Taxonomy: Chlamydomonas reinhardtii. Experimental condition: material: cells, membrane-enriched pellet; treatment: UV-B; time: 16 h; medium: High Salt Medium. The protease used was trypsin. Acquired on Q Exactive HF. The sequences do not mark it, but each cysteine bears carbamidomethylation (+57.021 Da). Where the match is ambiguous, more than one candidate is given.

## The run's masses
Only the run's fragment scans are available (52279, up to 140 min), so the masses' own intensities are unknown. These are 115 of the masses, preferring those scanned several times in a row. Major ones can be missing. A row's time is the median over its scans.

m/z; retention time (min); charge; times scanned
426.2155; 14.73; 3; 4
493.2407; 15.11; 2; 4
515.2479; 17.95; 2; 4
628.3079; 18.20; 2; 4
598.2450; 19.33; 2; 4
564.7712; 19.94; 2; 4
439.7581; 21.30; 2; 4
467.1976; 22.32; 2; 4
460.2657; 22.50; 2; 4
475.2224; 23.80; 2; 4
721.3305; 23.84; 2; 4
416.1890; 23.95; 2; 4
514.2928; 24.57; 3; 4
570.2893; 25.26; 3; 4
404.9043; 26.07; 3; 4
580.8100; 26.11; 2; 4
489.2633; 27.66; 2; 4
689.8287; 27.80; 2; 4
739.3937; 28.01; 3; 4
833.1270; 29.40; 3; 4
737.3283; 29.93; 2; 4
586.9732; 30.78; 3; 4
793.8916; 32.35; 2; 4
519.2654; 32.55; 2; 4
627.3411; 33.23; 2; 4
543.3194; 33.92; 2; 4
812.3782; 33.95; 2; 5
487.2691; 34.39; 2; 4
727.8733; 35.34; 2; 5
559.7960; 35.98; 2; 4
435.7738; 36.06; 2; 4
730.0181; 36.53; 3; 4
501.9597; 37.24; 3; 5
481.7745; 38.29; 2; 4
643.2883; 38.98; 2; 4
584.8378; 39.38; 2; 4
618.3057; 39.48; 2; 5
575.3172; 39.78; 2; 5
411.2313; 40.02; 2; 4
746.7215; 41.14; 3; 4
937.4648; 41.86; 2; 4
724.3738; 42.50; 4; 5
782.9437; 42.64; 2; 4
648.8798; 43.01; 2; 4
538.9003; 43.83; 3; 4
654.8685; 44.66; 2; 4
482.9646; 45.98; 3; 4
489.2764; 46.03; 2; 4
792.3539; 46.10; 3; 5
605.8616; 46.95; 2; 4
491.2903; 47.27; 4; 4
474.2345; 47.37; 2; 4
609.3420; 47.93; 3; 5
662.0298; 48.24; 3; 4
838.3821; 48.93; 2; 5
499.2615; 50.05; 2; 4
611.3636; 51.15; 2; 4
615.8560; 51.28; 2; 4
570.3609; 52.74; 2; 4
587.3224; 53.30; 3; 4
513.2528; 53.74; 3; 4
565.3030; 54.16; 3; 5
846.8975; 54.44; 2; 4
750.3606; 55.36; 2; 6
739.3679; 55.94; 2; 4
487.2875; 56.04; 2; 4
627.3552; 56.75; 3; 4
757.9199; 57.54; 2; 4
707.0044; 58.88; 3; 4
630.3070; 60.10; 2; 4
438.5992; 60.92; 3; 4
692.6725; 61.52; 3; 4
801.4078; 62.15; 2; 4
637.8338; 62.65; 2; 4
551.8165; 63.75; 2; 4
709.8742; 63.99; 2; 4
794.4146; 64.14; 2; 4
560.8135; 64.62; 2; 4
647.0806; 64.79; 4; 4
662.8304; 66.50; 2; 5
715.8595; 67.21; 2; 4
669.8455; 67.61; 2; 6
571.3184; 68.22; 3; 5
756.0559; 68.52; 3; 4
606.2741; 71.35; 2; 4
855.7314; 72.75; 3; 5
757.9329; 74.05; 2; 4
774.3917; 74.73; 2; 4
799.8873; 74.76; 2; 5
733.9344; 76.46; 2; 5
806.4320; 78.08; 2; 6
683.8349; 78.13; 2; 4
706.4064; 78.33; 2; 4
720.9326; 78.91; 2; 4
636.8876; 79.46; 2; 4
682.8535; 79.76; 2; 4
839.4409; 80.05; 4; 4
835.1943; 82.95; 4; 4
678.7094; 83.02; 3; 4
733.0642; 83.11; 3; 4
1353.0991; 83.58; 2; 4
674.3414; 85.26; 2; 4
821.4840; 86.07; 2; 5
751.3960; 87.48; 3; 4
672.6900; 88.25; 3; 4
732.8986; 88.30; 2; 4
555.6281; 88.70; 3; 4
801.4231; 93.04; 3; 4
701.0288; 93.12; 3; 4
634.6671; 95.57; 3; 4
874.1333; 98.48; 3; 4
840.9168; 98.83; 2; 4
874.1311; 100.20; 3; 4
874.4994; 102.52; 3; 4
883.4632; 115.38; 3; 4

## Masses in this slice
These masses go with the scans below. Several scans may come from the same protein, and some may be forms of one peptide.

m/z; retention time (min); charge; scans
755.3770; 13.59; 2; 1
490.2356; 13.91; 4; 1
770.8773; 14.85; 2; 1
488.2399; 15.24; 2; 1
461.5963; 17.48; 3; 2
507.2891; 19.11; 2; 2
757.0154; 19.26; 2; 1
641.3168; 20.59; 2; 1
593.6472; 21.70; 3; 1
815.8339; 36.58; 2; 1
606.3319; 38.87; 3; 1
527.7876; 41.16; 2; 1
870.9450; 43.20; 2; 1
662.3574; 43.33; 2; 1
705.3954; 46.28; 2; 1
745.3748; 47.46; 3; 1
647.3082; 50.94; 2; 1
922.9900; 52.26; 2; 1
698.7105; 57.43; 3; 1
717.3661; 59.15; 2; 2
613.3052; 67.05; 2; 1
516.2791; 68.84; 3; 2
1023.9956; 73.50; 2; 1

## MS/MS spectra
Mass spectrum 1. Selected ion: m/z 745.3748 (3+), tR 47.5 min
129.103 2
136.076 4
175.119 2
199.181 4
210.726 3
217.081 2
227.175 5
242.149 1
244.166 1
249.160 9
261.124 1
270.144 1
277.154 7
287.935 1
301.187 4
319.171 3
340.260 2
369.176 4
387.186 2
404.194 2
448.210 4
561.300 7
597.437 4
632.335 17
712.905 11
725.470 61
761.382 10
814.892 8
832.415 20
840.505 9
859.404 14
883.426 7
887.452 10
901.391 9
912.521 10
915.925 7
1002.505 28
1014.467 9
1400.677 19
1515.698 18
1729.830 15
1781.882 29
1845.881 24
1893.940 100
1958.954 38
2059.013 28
Best hit: AFGLSREVGDAVAEAEATERR, probability 0.60
Protein: Uncharacterized protein (CHLRE_03g198150v5, A0A2K3DYV8), if the peptide is right
What each peak is: 175.12 y1 | 561.30 y4 | 632.34 y5 | 761.38 b7 | 832.42 y7 | 1845.88 y17 | 1958.95 y18

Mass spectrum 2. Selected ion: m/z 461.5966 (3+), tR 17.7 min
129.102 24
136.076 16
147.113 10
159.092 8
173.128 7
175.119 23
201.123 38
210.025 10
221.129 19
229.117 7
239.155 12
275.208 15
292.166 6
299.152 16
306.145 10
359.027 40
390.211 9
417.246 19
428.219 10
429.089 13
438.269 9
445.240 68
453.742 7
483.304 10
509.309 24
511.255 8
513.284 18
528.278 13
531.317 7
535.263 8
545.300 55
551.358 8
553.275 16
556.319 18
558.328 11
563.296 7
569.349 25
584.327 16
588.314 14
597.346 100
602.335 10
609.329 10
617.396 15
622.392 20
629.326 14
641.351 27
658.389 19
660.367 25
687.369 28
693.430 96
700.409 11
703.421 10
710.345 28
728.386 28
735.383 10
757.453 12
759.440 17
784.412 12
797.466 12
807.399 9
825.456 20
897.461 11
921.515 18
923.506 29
Best hit: LRVNNVEIPNSK, probability 0.99
Protein: Uncharacterized protein (CHLRE_12g493950v5, A8JDP6)
What each peak is: 129.10 y1-H2O | 147.11 y1 | 445.24 y4 | 483.30 b4 | 558.33 y5 | 569.35 a5 | 597.35 b5 | 687.37 y6 | 797.47 a7 | 825.46 b7 | 921.52 b8-NH3

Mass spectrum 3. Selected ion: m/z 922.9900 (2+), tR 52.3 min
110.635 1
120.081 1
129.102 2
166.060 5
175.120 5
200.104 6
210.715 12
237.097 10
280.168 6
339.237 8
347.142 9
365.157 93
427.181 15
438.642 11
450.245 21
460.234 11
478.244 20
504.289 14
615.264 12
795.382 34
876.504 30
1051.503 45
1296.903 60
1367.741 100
Best hit: (+27.99)-HAAGIPAEEPVTVVELGK, probability 0.40
Protein: Peptidase S49 domain-containing protein (CHLRE_10g444550v5, A0A2K3DAQ7), if the peptide is right
What each peak is: 129.10 y1-H2O | 166.06 b1 | 200.10 internal AAG | 237.10 b2 | 347.14 b4-H2O | 365.16 b4 | 427.18 internal PAEE | 450.25 a5 | 460.23 b5-H2O | 478.24 b5 | 1367.74 y13

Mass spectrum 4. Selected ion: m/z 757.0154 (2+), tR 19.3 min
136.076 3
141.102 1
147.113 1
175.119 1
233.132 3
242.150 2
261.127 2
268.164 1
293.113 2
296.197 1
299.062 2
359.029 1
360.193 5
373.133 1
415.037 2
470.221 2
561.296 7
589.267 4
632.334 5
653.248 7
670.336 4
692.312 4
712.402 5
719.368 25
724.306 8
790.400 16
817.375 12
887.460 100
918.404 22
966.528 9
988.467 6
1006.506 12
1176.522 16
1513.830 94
Best hit: unassigned
Some peaks fit a peptide that may have been co-isolated: M(+15.99)LVDGGVEYEDGTPASASQQAK (3+, m/z 757.02): 147.11 y1 | 261.13 b2 | 360.19 b3 | 561.30 y5 | 589.27 b6 | 632.33 y6 | 719.37 y7 | 790.40 y8 | 817.38 b8 | 887.46 y9

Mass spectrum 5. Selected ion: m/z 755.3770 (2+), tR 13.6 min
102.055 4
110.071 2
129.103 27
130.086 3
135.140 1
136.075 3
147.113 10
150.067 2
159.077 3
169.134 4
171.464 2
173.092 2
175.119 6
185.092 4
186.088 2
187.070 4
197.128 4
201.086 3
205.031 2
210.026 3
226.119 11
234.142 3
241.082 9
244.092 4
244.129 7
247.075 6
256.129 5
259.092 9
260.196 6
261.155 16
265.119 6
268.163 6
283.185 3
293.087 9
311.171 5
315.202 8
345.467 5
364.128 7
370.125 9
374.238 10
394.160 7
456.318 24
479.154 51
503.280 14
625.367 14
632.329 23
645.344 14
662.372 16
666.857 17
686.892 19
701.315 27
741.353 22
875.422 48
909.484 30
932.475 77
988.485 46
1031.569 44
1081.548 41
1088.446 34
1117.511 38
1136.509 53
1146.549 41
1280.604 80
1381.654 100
Best hit: KTYELNEEEINK, probability 0.99
Protein: Uncharacterized protein (CHLRE_12g493950v5, A8JDP6)
What each peak is: 102.06 immonium E | 129.10 y1-H2O | 130.09 y1-NH3 | 136.08 immonium Y | 147.11 y1 | 244.13 y2-NH3 | 261.16 y2 | 374.24 y3 | 394.16 internal TYE | 503.28 y4 | 632.33 y5 | 875.42 y7 | 988.49 y8 | 1136.51 b9 | 1280.60 y10 | 1381.65 y11

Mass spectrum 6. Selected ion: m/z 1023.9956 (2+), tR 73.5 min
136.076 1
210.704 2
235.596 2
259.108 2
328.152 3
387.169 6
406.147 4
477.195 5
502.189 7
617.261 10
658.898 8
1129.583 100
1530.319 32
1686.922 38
Best hit: (-17.03)-QFQDSESLYYFAVNKPK, probability 0.90
Protein: RNA-binding S4 domain-containing protein (CHLRE_02g095121v5, A0A2K3E1S1)
What each peak is: 136.08 immonium Y | 259.11 b2 | 387.17 b3 | 502.19 b4 | 1129.58 y9

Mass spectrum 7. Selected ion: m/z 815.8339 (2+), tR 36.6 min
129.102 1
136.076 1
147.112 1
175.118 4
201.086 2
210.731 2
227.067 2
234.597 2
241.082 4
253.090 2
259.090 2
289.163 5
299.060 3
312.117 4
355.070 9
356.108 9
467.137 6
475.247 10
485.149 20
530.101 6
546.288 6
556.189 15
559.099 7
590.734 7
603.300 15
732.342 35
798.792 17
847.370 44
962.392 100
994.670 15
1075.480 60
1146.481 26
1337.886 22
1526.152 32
Best hit: (-17.03)-QDEEALDDEGAWNR, probability 0.99
Protein: Importin N-terminal domain-containing protein (CHLRE_01g034000v5, A0A2K3E702)
What each peak is: 175.12 y1 | 201.09 internal EA | 227.07 b2 | 289.16 y2 | 356.11 b3 | 467.14 b4-H2O | 475.25 y3 | 485.15 b4 | 556.19 b5 | 603.30 y5 | 732.34 y6 | 847.37 y7 | 962.39 y8 | 1075.48 y9

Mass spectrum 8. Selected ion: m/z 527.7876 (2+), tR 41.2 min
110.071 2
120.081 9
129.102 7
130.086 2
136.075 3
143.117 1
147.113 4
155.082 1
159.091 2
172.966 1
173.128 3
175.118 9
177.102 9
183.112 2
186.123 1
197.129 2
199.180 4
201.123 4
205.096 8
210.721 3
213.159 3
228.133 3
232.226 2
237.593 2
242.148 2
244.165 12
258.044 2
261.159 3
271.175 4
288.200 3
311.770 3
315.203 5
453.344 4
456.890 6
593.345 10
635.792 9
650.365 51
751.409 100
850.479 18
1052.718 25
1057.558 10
Best hit: GFVTGGTFLR, probability 0.99
Protein: Peptidase S49 domain-containing protein (CHLRE_10g444550v5, A0A2K3DAQ7)
What each peak is: 120.08 immonium F | 173.13 internal VT-CO | 175.12 y1 | 177.10 a2 | 183.11 internal VT-H2O | 201.12 internal VT | 205.10 b2 | 261.16 internal FL | 271.18 y2-NH3 | 288.20 y2 | 593.35 y5 | 650.37 y6 | 751.41 y7 | 850.48 y8

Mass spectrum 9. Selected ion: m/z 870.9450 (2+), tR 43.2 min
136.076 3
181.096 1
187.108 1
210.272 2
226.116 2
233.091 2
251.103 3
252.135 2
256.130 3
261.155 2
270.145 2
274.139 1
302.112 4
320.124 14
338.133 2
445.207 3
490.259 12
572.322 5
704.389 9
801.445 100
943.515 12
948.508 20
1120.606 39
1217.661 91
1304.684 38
Best hit: YSSVSPTAFPTLGTAGGK, probability 0.99
Protein: Peptidase S49 domain-containing protein (CHLRE_10g444550v5, A0A2K3DAQ7)
What each peak is: 136.08 immonium Y | 187.11 y2-NH3 | 233.09 b2-H2O | 251.10 b2 | 252.14 internal PTA-H2O | 256.13 internal SSV-H2O | 261.16 y3 | 270.15 internal PTA | 274.14 internal SSV | 320.12 b3-H2O | 338.13 b3 | 490.26 y6 | 704.39 y8 | 801.45 y9 | 948.51 y10 | 1120.61 y12 | 1217.66 y13 | 1304.68 y14

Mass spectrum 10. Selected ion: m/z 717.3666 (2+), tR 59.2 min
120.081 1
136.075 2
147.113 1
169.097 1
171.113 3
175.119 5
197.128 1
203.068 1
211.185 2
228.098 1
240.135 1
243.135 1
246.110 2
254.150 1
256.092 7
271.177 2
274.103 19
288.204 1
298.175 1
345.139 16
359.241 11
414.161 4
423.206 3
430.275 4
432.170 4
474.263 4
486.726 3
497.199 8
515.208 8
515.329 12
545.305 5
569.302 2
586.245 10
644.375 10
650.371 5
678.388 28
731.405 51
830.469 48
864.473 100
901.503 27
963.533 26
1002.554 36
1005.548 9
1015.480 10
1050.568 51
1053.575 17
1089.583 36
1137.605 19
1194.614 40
Best hit: (+27.99)-SSAASTAVSVADAIR, probability 0.85
Protein: malate dehydrogenase (NADP(+)) (NADP-mdh, Q9FNS5)
What each peak is: 171.11 internal AV | 175.12 y1 | 203.07 b2 | 246.11 a3 | 256.09 b3-H2O | 271.18 y2-NH3 | 274.10 b3 | 288.20 y2 | 345.14 b4 | 359.24 y3 | 414.16 b5-H2O | 432.17 b5 | 474.26 y4 | 515.21 b6-H2O | 545.31 y5 | 586.25 b7-H2O | 644.38 y6 | 731.41 y7 | 830.47 y8 | 901.50 y9 | 1002.55 y10 | 1089.58 y11

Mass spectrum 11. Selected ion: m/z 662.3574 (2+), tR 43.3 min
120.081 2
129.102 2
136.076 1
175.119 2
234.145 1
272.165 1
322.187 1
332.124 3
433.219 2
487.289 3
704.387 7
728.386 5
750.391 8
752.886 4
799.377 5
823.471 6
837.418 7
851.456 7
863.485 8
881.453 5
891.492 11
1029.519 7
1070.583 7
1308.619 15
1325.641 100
Best hit: (-17.03)-QLAHSGFLPGVSK, probability 0.90
Protein: Uncharacterized protein (CHLRE_17g726300v5, A8J6P9)
What each peak is: 120.08 immonium F | 129.10 y1-H2O | 234.15 y2 | 433.22 b4 | 487.29 y5 | 837.42 b8 | 891.49 y9

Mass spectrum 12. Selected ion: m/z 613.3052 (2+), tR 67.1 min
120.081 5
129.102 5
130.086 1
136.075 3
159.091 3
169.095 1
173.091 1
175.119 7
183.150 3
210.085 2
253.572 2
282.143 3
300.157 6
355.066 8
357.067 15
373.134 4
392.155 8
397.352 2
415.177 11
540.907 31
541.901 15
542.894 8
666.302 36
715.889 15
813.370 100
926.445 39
Best hit: EGLIFSFPCR, probability 0.90
Protein: malate dehydrogenase (NADP(+)) (NADP-mdh, Q9FNS5)
What each peak is: 120.08 immonium F | 175.12 y1 | 282.14 b3-H2O | 300.16 b3 | 415.18 y3-NH3 | 666.30 y5 | 813.37 y6 | 926.45 y7

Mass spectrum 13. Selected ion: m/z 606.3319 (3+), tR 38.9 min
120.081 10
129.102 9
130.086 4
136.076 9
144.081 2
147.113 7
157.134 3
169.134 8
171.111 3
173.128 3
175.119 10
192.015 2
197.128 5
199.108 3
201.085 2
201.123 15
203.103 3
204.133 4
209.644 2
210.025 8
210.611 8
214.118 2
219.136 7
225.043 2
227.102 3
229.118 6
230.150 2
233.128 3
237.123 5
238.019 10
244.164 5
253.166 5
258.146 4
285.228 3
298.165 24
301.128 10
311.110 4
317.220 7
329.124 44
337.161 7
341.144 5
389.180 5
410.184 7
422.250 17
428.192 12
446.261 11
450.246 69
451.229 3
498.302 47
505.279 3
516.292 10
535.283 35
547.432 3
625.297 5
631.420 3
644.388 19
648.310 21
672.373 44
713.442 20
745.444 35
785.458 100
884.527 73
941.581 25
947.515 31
Best hit: HAAGIPAEEPVTVVELGK, probability 0.99
Protein: Peptidase S49 domain-containing protein (CHLRE_10g444550v5, A0A2K3DAQ7)
What each peak is: 129.10 y1-H2O | 130.09 y1-NH3 | 147.11 y1 | 204.13 y2 | 317.22 y3 | 337.16 b4 | 422.25 a5 | 446.26 y4 | 450.25 b5 | 745.44 y7

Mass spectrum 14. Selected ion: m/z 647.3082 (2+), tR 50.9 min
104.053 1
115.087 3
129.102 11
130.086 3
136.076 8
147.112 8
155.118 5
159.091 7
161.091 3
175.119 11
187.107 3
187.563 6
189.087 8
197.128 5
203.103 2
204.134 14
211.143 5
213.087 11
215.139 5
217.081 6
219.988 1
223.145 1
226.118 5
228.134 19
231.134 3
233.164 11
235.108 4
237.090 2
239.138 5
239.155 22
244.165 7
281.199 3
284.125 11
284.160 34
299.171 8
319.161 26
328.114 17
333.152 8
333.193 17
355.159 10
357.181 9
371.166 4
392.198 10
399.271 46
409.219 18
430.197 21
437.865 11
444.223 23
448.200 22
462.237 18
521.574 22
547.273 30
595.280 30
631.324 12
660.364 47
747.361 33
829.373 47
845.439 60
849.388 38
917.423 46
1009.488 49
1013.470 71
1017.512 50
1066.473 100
Best hit: NIFGDEGVEWK, probability 0.98
Protein: Aspartate aminotransferase (CHLRE_02g097900v5, A8I263)
What each peak is: 129.10 y1-H2O | 130.09 y1-NH3 | 147.11 y1 | 159.09 immonium W | 228.13 b2 | 333.19 y2 | 444.22 y3-H2O | 462.24 y3 | 747.36 y6 | 1066.47 y9

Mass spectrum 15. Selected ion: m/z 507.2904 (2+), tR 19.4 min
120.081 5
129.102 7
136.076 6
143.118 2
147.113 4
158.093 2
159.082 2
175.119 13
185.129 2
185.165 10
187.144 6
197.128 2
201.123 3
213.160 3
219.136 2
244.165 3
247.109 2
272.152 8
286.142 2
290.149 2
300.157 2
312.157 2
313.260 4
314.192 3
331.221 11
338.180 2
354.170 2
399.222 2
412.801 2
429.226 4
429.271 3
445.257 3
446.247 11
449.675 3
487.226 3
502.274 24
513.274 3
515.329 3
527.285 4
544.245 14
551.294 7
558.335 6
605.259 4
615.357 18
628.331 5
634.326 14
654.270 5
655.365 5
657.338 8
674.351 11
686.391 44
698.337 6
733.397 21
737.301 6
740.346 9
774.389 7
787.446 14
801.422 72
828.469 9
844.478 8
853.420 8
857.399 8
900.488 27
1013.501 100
Best hit: LVDALGGVNR, probability 0.99
Protein: Peptidase S49 domain-containing protein (CHLRE_10g444550v5, A0A2K3DAQ7)
What each peak is: 158.09 y1-NH3 | 175.12 y1 | 185.17 a2 | 213.16 b2 | 286.14 internal VDA | 300.16 internal DAL | 399.22 b4 | 445.26 y4 | 502.27 y5 | 615.36 y6 | 686.39 y7 | 801.42 y8 | 900.49 y9

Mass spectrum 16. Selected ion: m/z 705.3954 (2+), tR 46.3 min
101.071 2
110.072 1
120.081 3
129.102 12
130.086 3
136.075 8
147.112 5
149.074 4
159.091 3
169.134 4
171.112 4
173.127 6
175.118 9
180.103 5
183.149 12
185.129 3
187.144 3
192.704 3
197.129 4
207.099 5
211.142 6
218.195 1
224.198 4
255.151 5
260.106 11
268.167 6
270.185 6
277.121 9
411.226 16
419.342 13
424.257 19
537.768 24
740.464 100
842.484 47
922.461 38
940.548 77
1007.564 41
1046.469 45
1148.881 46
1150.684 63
Best hit: MQPLAEPALAAVAK, probability 0.90
Protein: valine--tRNA ligase (CHLRE_07g350500v5, A0A2K3DL88)
What each peak is: 101.07 immonium Q | 129.10 y1-H2O | 130.09 y1-NH3 | 147.11 y1 | 260.11 b2 | 424.26 internal PALAA | 740.46 y8 | 940.55 y10 | 1150.68 y12

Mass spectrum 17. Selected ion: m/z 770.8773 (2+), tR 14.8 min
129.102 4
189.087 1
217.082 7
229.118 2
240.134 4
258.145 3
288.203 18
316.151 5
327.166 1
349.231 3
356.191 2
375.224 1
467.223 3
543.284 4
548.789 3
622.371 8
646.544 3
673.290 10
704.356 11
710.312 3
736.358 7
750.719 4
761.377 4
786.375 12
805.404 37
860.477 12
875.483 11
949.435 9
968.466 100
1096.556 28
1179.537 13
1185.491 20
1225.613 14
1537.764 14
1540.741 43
Best hit: SEVEKYTTEADLR, probability 0.99
Protein: Uncharacterized protein (CHLRE_12g493950v5, A8JDP6)
What each peak is: 189.09 a2 | 217.08 b2 | 229.12 internal EV | 240.13 internal EK-H2O | 258.15 internal EK | 288.20 y2 | 316.15 b3 | 548.79 y9^2+ | 704.36 y6 | 736.36 b6 | 805.40 y7 | 968.47 y8 | 1096.56 y9 | 1225.61 y10 | 1540.74 p

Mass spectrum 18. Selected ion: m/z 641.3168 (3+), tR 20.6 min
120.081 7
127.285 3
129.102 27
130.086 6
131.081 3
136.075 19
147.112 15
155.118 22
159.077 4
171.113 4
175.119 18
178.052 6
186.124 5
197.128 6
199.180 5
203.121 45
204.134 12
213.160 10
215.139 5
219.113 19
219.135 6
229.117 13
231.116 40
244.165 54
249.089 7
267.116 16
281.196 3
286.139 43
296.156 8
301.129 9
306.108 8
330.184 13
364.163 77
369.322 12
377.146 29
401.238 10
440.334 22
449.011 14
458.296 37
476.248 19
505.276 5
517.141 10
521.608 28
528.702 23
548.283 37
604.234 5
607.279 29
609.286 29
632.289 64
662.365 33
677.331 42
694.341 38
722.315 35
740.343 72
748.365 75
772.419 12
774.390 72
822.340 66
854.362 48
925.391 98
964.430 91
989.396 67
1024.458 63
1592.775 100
Best hit: VMVITGDNKDTAEAICGK, probability 0.99
Protein: P-type Ca(2+) transporter (CHLRE_05g242350v5, A0A2K3DSH1)
What each peak is: 129.10 y1-H2O | 130.09 y1-NH3 | 147.11 y1 | 186.12 y2-H2O | 203.12 a2 | 204.13 y2 | 231.12 b2 | 330.18 b3 | 364.16 y3 | 548.28 y5 | 677.33 y6 | 740.34 y14^2+ | 748.37 y7 | 964.43 y9 | 1592.78 y15

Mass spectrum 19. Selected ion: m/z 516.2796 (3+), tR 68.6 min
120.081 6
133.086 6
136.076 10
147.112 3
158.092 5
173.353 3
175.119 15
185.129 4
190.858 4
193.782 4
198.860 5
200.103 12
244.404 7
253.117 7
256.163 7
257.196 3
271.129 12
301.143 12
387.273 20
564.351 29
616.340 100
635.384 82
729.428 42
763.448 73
Best hit: AQIAAYEAINDLVR, probability 0.90
Protein: Importin N-terminal domain-containing protein (CHLRE_01g034000v5, A0A2K3E702)
What each peak is: 136.08 immonium Y | 158.09 y1-NH3 | 175.12 y1 | 185.13 internal IA | 200.10 b2 | 256.16 internal IAA | 387.27 y3 | 616.34 y5 | 729.43 y6

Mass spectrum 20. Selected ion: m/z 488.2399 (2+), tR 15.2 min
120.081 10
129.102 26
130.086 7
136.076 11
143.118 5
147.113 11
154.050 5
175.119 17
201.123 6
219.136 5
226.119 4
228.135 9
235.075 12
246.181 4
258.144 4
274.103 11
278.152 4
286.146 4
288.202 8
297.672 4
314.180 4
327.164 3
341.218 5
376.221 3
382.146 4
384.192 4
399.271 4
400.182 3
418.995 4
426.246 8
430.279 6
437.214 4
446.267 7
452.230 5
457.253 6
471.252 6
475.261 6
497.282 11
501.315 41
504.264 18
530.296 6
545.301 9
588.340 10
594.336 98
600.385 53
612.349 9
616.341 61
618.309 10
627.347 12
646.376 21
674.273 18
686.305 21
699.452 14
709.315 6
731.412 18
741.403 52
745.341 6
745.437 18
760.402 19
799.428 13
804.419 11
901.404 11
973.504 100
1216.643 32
Best hit: SM(+15.99)FPAPPGR, probability 0.99
Protein: C2 domain-containing protein (CHLRE_12g559450v5, A0A2K3D5L8)
What each peak is: 120.08 immonium F | 175.12 y1 | 235.08 b2 | 297.67 y6^2+ | 382.15 b3 | 426.25 y4 | 497.28 y5 | 594.34 y6 | 741.40 y7

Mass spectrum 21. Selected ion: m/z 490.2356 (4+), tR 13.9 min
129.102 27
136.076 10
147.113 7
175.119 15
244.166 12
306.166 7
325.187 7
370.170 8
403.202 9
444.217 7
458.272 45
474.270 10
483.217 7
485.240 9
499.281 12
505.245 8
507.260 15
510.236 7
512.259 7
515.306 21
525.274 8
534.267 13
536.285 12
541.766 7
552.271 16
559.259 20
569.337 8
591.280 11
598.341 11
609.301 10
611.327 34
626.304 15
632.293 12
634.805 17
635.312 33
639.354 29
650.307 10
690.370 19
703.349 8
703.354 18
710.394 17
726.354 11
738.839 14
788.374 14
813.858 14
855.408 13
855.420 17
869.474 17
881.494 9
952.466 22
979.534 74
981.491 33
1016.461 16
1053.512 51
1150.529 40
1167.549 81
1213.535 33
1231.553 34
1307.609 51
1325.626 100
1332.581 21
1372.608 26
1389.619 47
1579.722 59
Best hit: KAPSGQGTNTFDRFEM(+15.99)R, probability 0.90
Protein: Small ribosomal subunit protein uS10 domain-containing protein (CHLRE_16g660150v5, A0A2K3CTK0)
What each peak is: 175.12 y1 | 534.27 y4-CH4SO | 559.26 y8^2+ | 609.30 b7-NH3 | 690.37 y5-CH4SO | 952.47 y7-CH4SO | 1016.46 y7 | 1053.51 y8-CH4SO | 1167.55 y9-CH4SO | 1213.54 y9-H2O | 1231.55 y9 | 1325.63 y11-CH4SO | 1389.62 y11

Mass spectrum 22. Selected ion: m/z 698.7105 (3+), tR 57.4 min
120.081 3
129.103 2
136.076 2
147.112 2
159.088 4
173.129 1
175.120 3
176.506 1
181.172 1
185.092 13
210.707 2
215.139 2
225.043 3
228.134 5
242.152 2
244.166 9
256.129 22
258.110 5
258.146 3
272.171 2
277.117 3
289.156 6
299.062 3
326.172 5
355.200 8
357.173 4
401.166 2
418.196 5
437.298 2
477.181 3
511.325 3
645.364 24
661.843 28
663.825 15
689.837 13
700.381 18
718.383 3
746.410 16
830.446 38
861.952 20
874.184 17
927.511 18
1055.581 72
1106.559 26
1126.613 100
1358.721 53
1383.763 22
Best hit: (+42.01)-AAAVQEVGTVAGASTRPELPK, probability 0.35
Protein: valine--tRNA ligase (CHLRE_07g350500v5, A0A2K3DL88), if the peptide is right
What each peak is: 129.10 y1-H2O | 147.11 y1 | 185.09 b2 | 228.13 a3 | 242.15 internal AAV | 244.17 y2 | 256.13 b3 | 258.11 internal QE | 258.15 internal VGT | 355.20 b4 | 861.95 y17-NH3^2+ | 927.51 y8 | 1055.58 y10 | 1126.61 y11 | 1383.76 y14

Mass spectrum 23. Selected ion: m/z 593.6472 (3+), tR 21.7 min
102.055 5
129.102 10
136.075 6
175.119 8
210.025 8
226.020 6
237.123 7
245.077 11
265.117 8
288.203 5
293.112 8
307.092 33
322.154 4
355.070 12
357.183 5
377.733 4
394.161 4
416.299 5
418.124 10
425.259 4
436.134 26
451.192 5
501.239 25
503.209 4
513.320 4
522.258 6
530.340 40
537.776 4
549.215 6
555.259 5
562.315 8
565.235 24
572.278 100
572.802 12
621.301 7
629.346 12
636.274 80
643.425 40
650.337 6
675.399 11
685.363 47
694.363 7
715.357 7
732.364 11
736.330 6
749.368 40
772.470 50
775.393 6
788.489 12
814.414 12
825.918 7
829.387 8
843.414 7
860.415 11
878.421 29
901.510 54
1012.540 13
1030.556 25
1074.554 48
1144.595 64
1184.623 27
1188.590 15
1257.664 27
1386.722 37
Against scan 5, this peptide measures about 269.18 Da heavier. Shifted by that mass: scan 5's y1 to 416.30 (y3 here), y2 to 530.34 (y4 here), y3 to 643.43 (y5 here), y4 to 772.47 (y6 here), y5 to 901.51 (y7 here).
Best hit: KTYELNEEEINKLR, probability 0.99
Protein: Uncharacterized protein (CHLRE_12g493950v5, A8JDP6)
What each peak is: 102.06 immonium E | 136.08 immonium Y | 175.12 y1 | 237.12 internal TY-CO | 265.12 internal TY | 288.20 y2 | 293.11 internal YE | 377.73 y6-H2O^2+ | 394.16 internal TYE | 416.30 y3 | 513.32 y4-NH3 | 522.26 b4 | 530.34 y4 | 572.80 y9^2+ | 629.35 y10^2+ | 643.43 y5 | 732.36 b6-NH3 | 772.47 y6 | 775.39 y12^2+ | 825.92 y13^2+ | 860.42 b7-H2O | 878.42 b7 | 901.51 y7 | 1012.54 y8-H2O | 1030.56 y8 | 1144.60 y9 | 1257.66 y10 | 1386.72 y11

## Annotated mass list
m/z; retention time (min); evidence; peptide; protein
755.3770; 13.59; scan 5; KTYELNEEEINK; Uncharacterized protein (A8JDP6)
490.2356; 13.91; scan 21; KAPSGQGTNTFDRFEM(+15.99)R; Small ribosomal subunit protein uS10 domain-containing protein (A0A2K3CTK0)
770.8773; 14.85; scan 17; SEVEKYTTEADLR; Uncharacterized protein (A8JDP6)
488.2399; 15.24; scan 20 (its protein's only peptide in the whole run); SM(+15.99)FPAPPGR; C2 domain-containing protein (A0A2K3D5L8) (rests on one peptide)
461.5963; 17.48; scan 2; LRVNNVEIPNSK; Uncharacterized protein (A8JDP6)
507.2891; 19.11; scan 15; LVDALGGVNR; Peptidase S49 domain-containing protein (A0A2K3DAQ7)
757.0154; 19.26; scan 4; unknown; -
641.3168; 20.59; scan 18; VMVITGDNKDTAEAICGK; P-type Ca(2+) transporter (A0A2K3DSH1)
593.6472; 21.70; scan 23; KTYELNEEEINKLR; Uncharacterized protein (A8JDP6)
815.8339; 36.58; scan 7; (-17.03)-QDEEALDDEGAWNR; Importin N-terminal domain-containing protein (A0A2K3E702)
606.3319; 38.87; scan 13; HAAGIPAEEPVTVVELGK; Peptidase S49 domain-containing protein (A0A2K3DAQ7)
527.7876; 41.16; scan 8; GFVTGGTFLR; Peptidase S49 domain-containing protein (A0A2K3DAQ7)
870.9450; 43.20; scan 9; YSSVSPTAFPTLGTAGGK; Peptidase S49 domain-containing protein (A0A2K3DAQ7)
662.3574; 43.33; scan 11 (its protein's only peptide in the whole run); (-17.03)-QLAHSGFLPGVSK; Uncharacterized protein (A8J6P9) (rests on one peptide)
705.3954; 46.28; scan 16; MQPLAEPALAAVAK; valine--tRNA ligase (A0A2K3DL88)
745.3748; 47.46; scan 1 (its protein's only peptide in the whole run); AFGLSREVGDAVAEAEATERR (uncertain); Uncharacterized protein (A0A2K3DYV8), if the peptide is right (rests on one peptide)
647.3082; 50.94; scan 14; NIFGDEGVEWK; Aspartate aminotransferase (A8I263)
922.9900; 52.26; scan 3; (+27.99)-HAAGIPAEEPVTVVELGK (only a guess); Peptidase S49 domain-containing protein (A0A2K3DAQ7), if the peptide is right
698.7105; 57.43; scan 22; (+42.01)-AAAVQEVGTVAGASTRPELPK (only a guess); valine--tRNA ligase (A0A2K3DL88), if the peptide is right
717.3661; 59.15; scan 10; (+27.99)-SSAASTAVSVADAIR; NADP-mdh
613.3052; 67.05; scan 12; EGLIFSFPCR; NADP-mdh
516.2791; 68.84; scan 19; AQIAAYEAINDLVR; Importin N-terminal domain-containing protein (A0A2K3E702)
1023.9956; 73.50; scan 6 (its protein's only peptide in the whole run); (-17.03)-QFQDSESLYYFAVNKPK; RNA-binding S4 domain-containing protein (A0A2K3E1S1) (rests on one peptide)

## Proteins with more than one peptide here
- Scans 2, 5, 17 and 23: 4 peptides of Uncharacterized protein (CHLRE_12g493950v5, A8JDP6). These scans cover residues 43-54 and 84-110 of its 164 residues.
- Scans 7 and 19: 2 peptides of Importin N-terminal domain-containing protein (CHLRE_01g034000v5, A0A2K3E702). These scans cover residues 329-342 and 526-539 of its 896 residues.
- Scans 8, 9, 13 and 15: 4 peptides of Peptidase S49 domain-containing protein (CHLRE_10g444550v5, A0A2K3DAQ7). These scans cover residues 234-243, 377-394, 591-600 and 607-624 of its 770 residues. Scan 3 may belong here too.
- Scans 10 and 12: 2 peptides of malate dehydrogenase (NADP(+)) (NADP-mdh, Q9FNS5). These scans cover residues 303-317 and 344-353 of its 415 residues.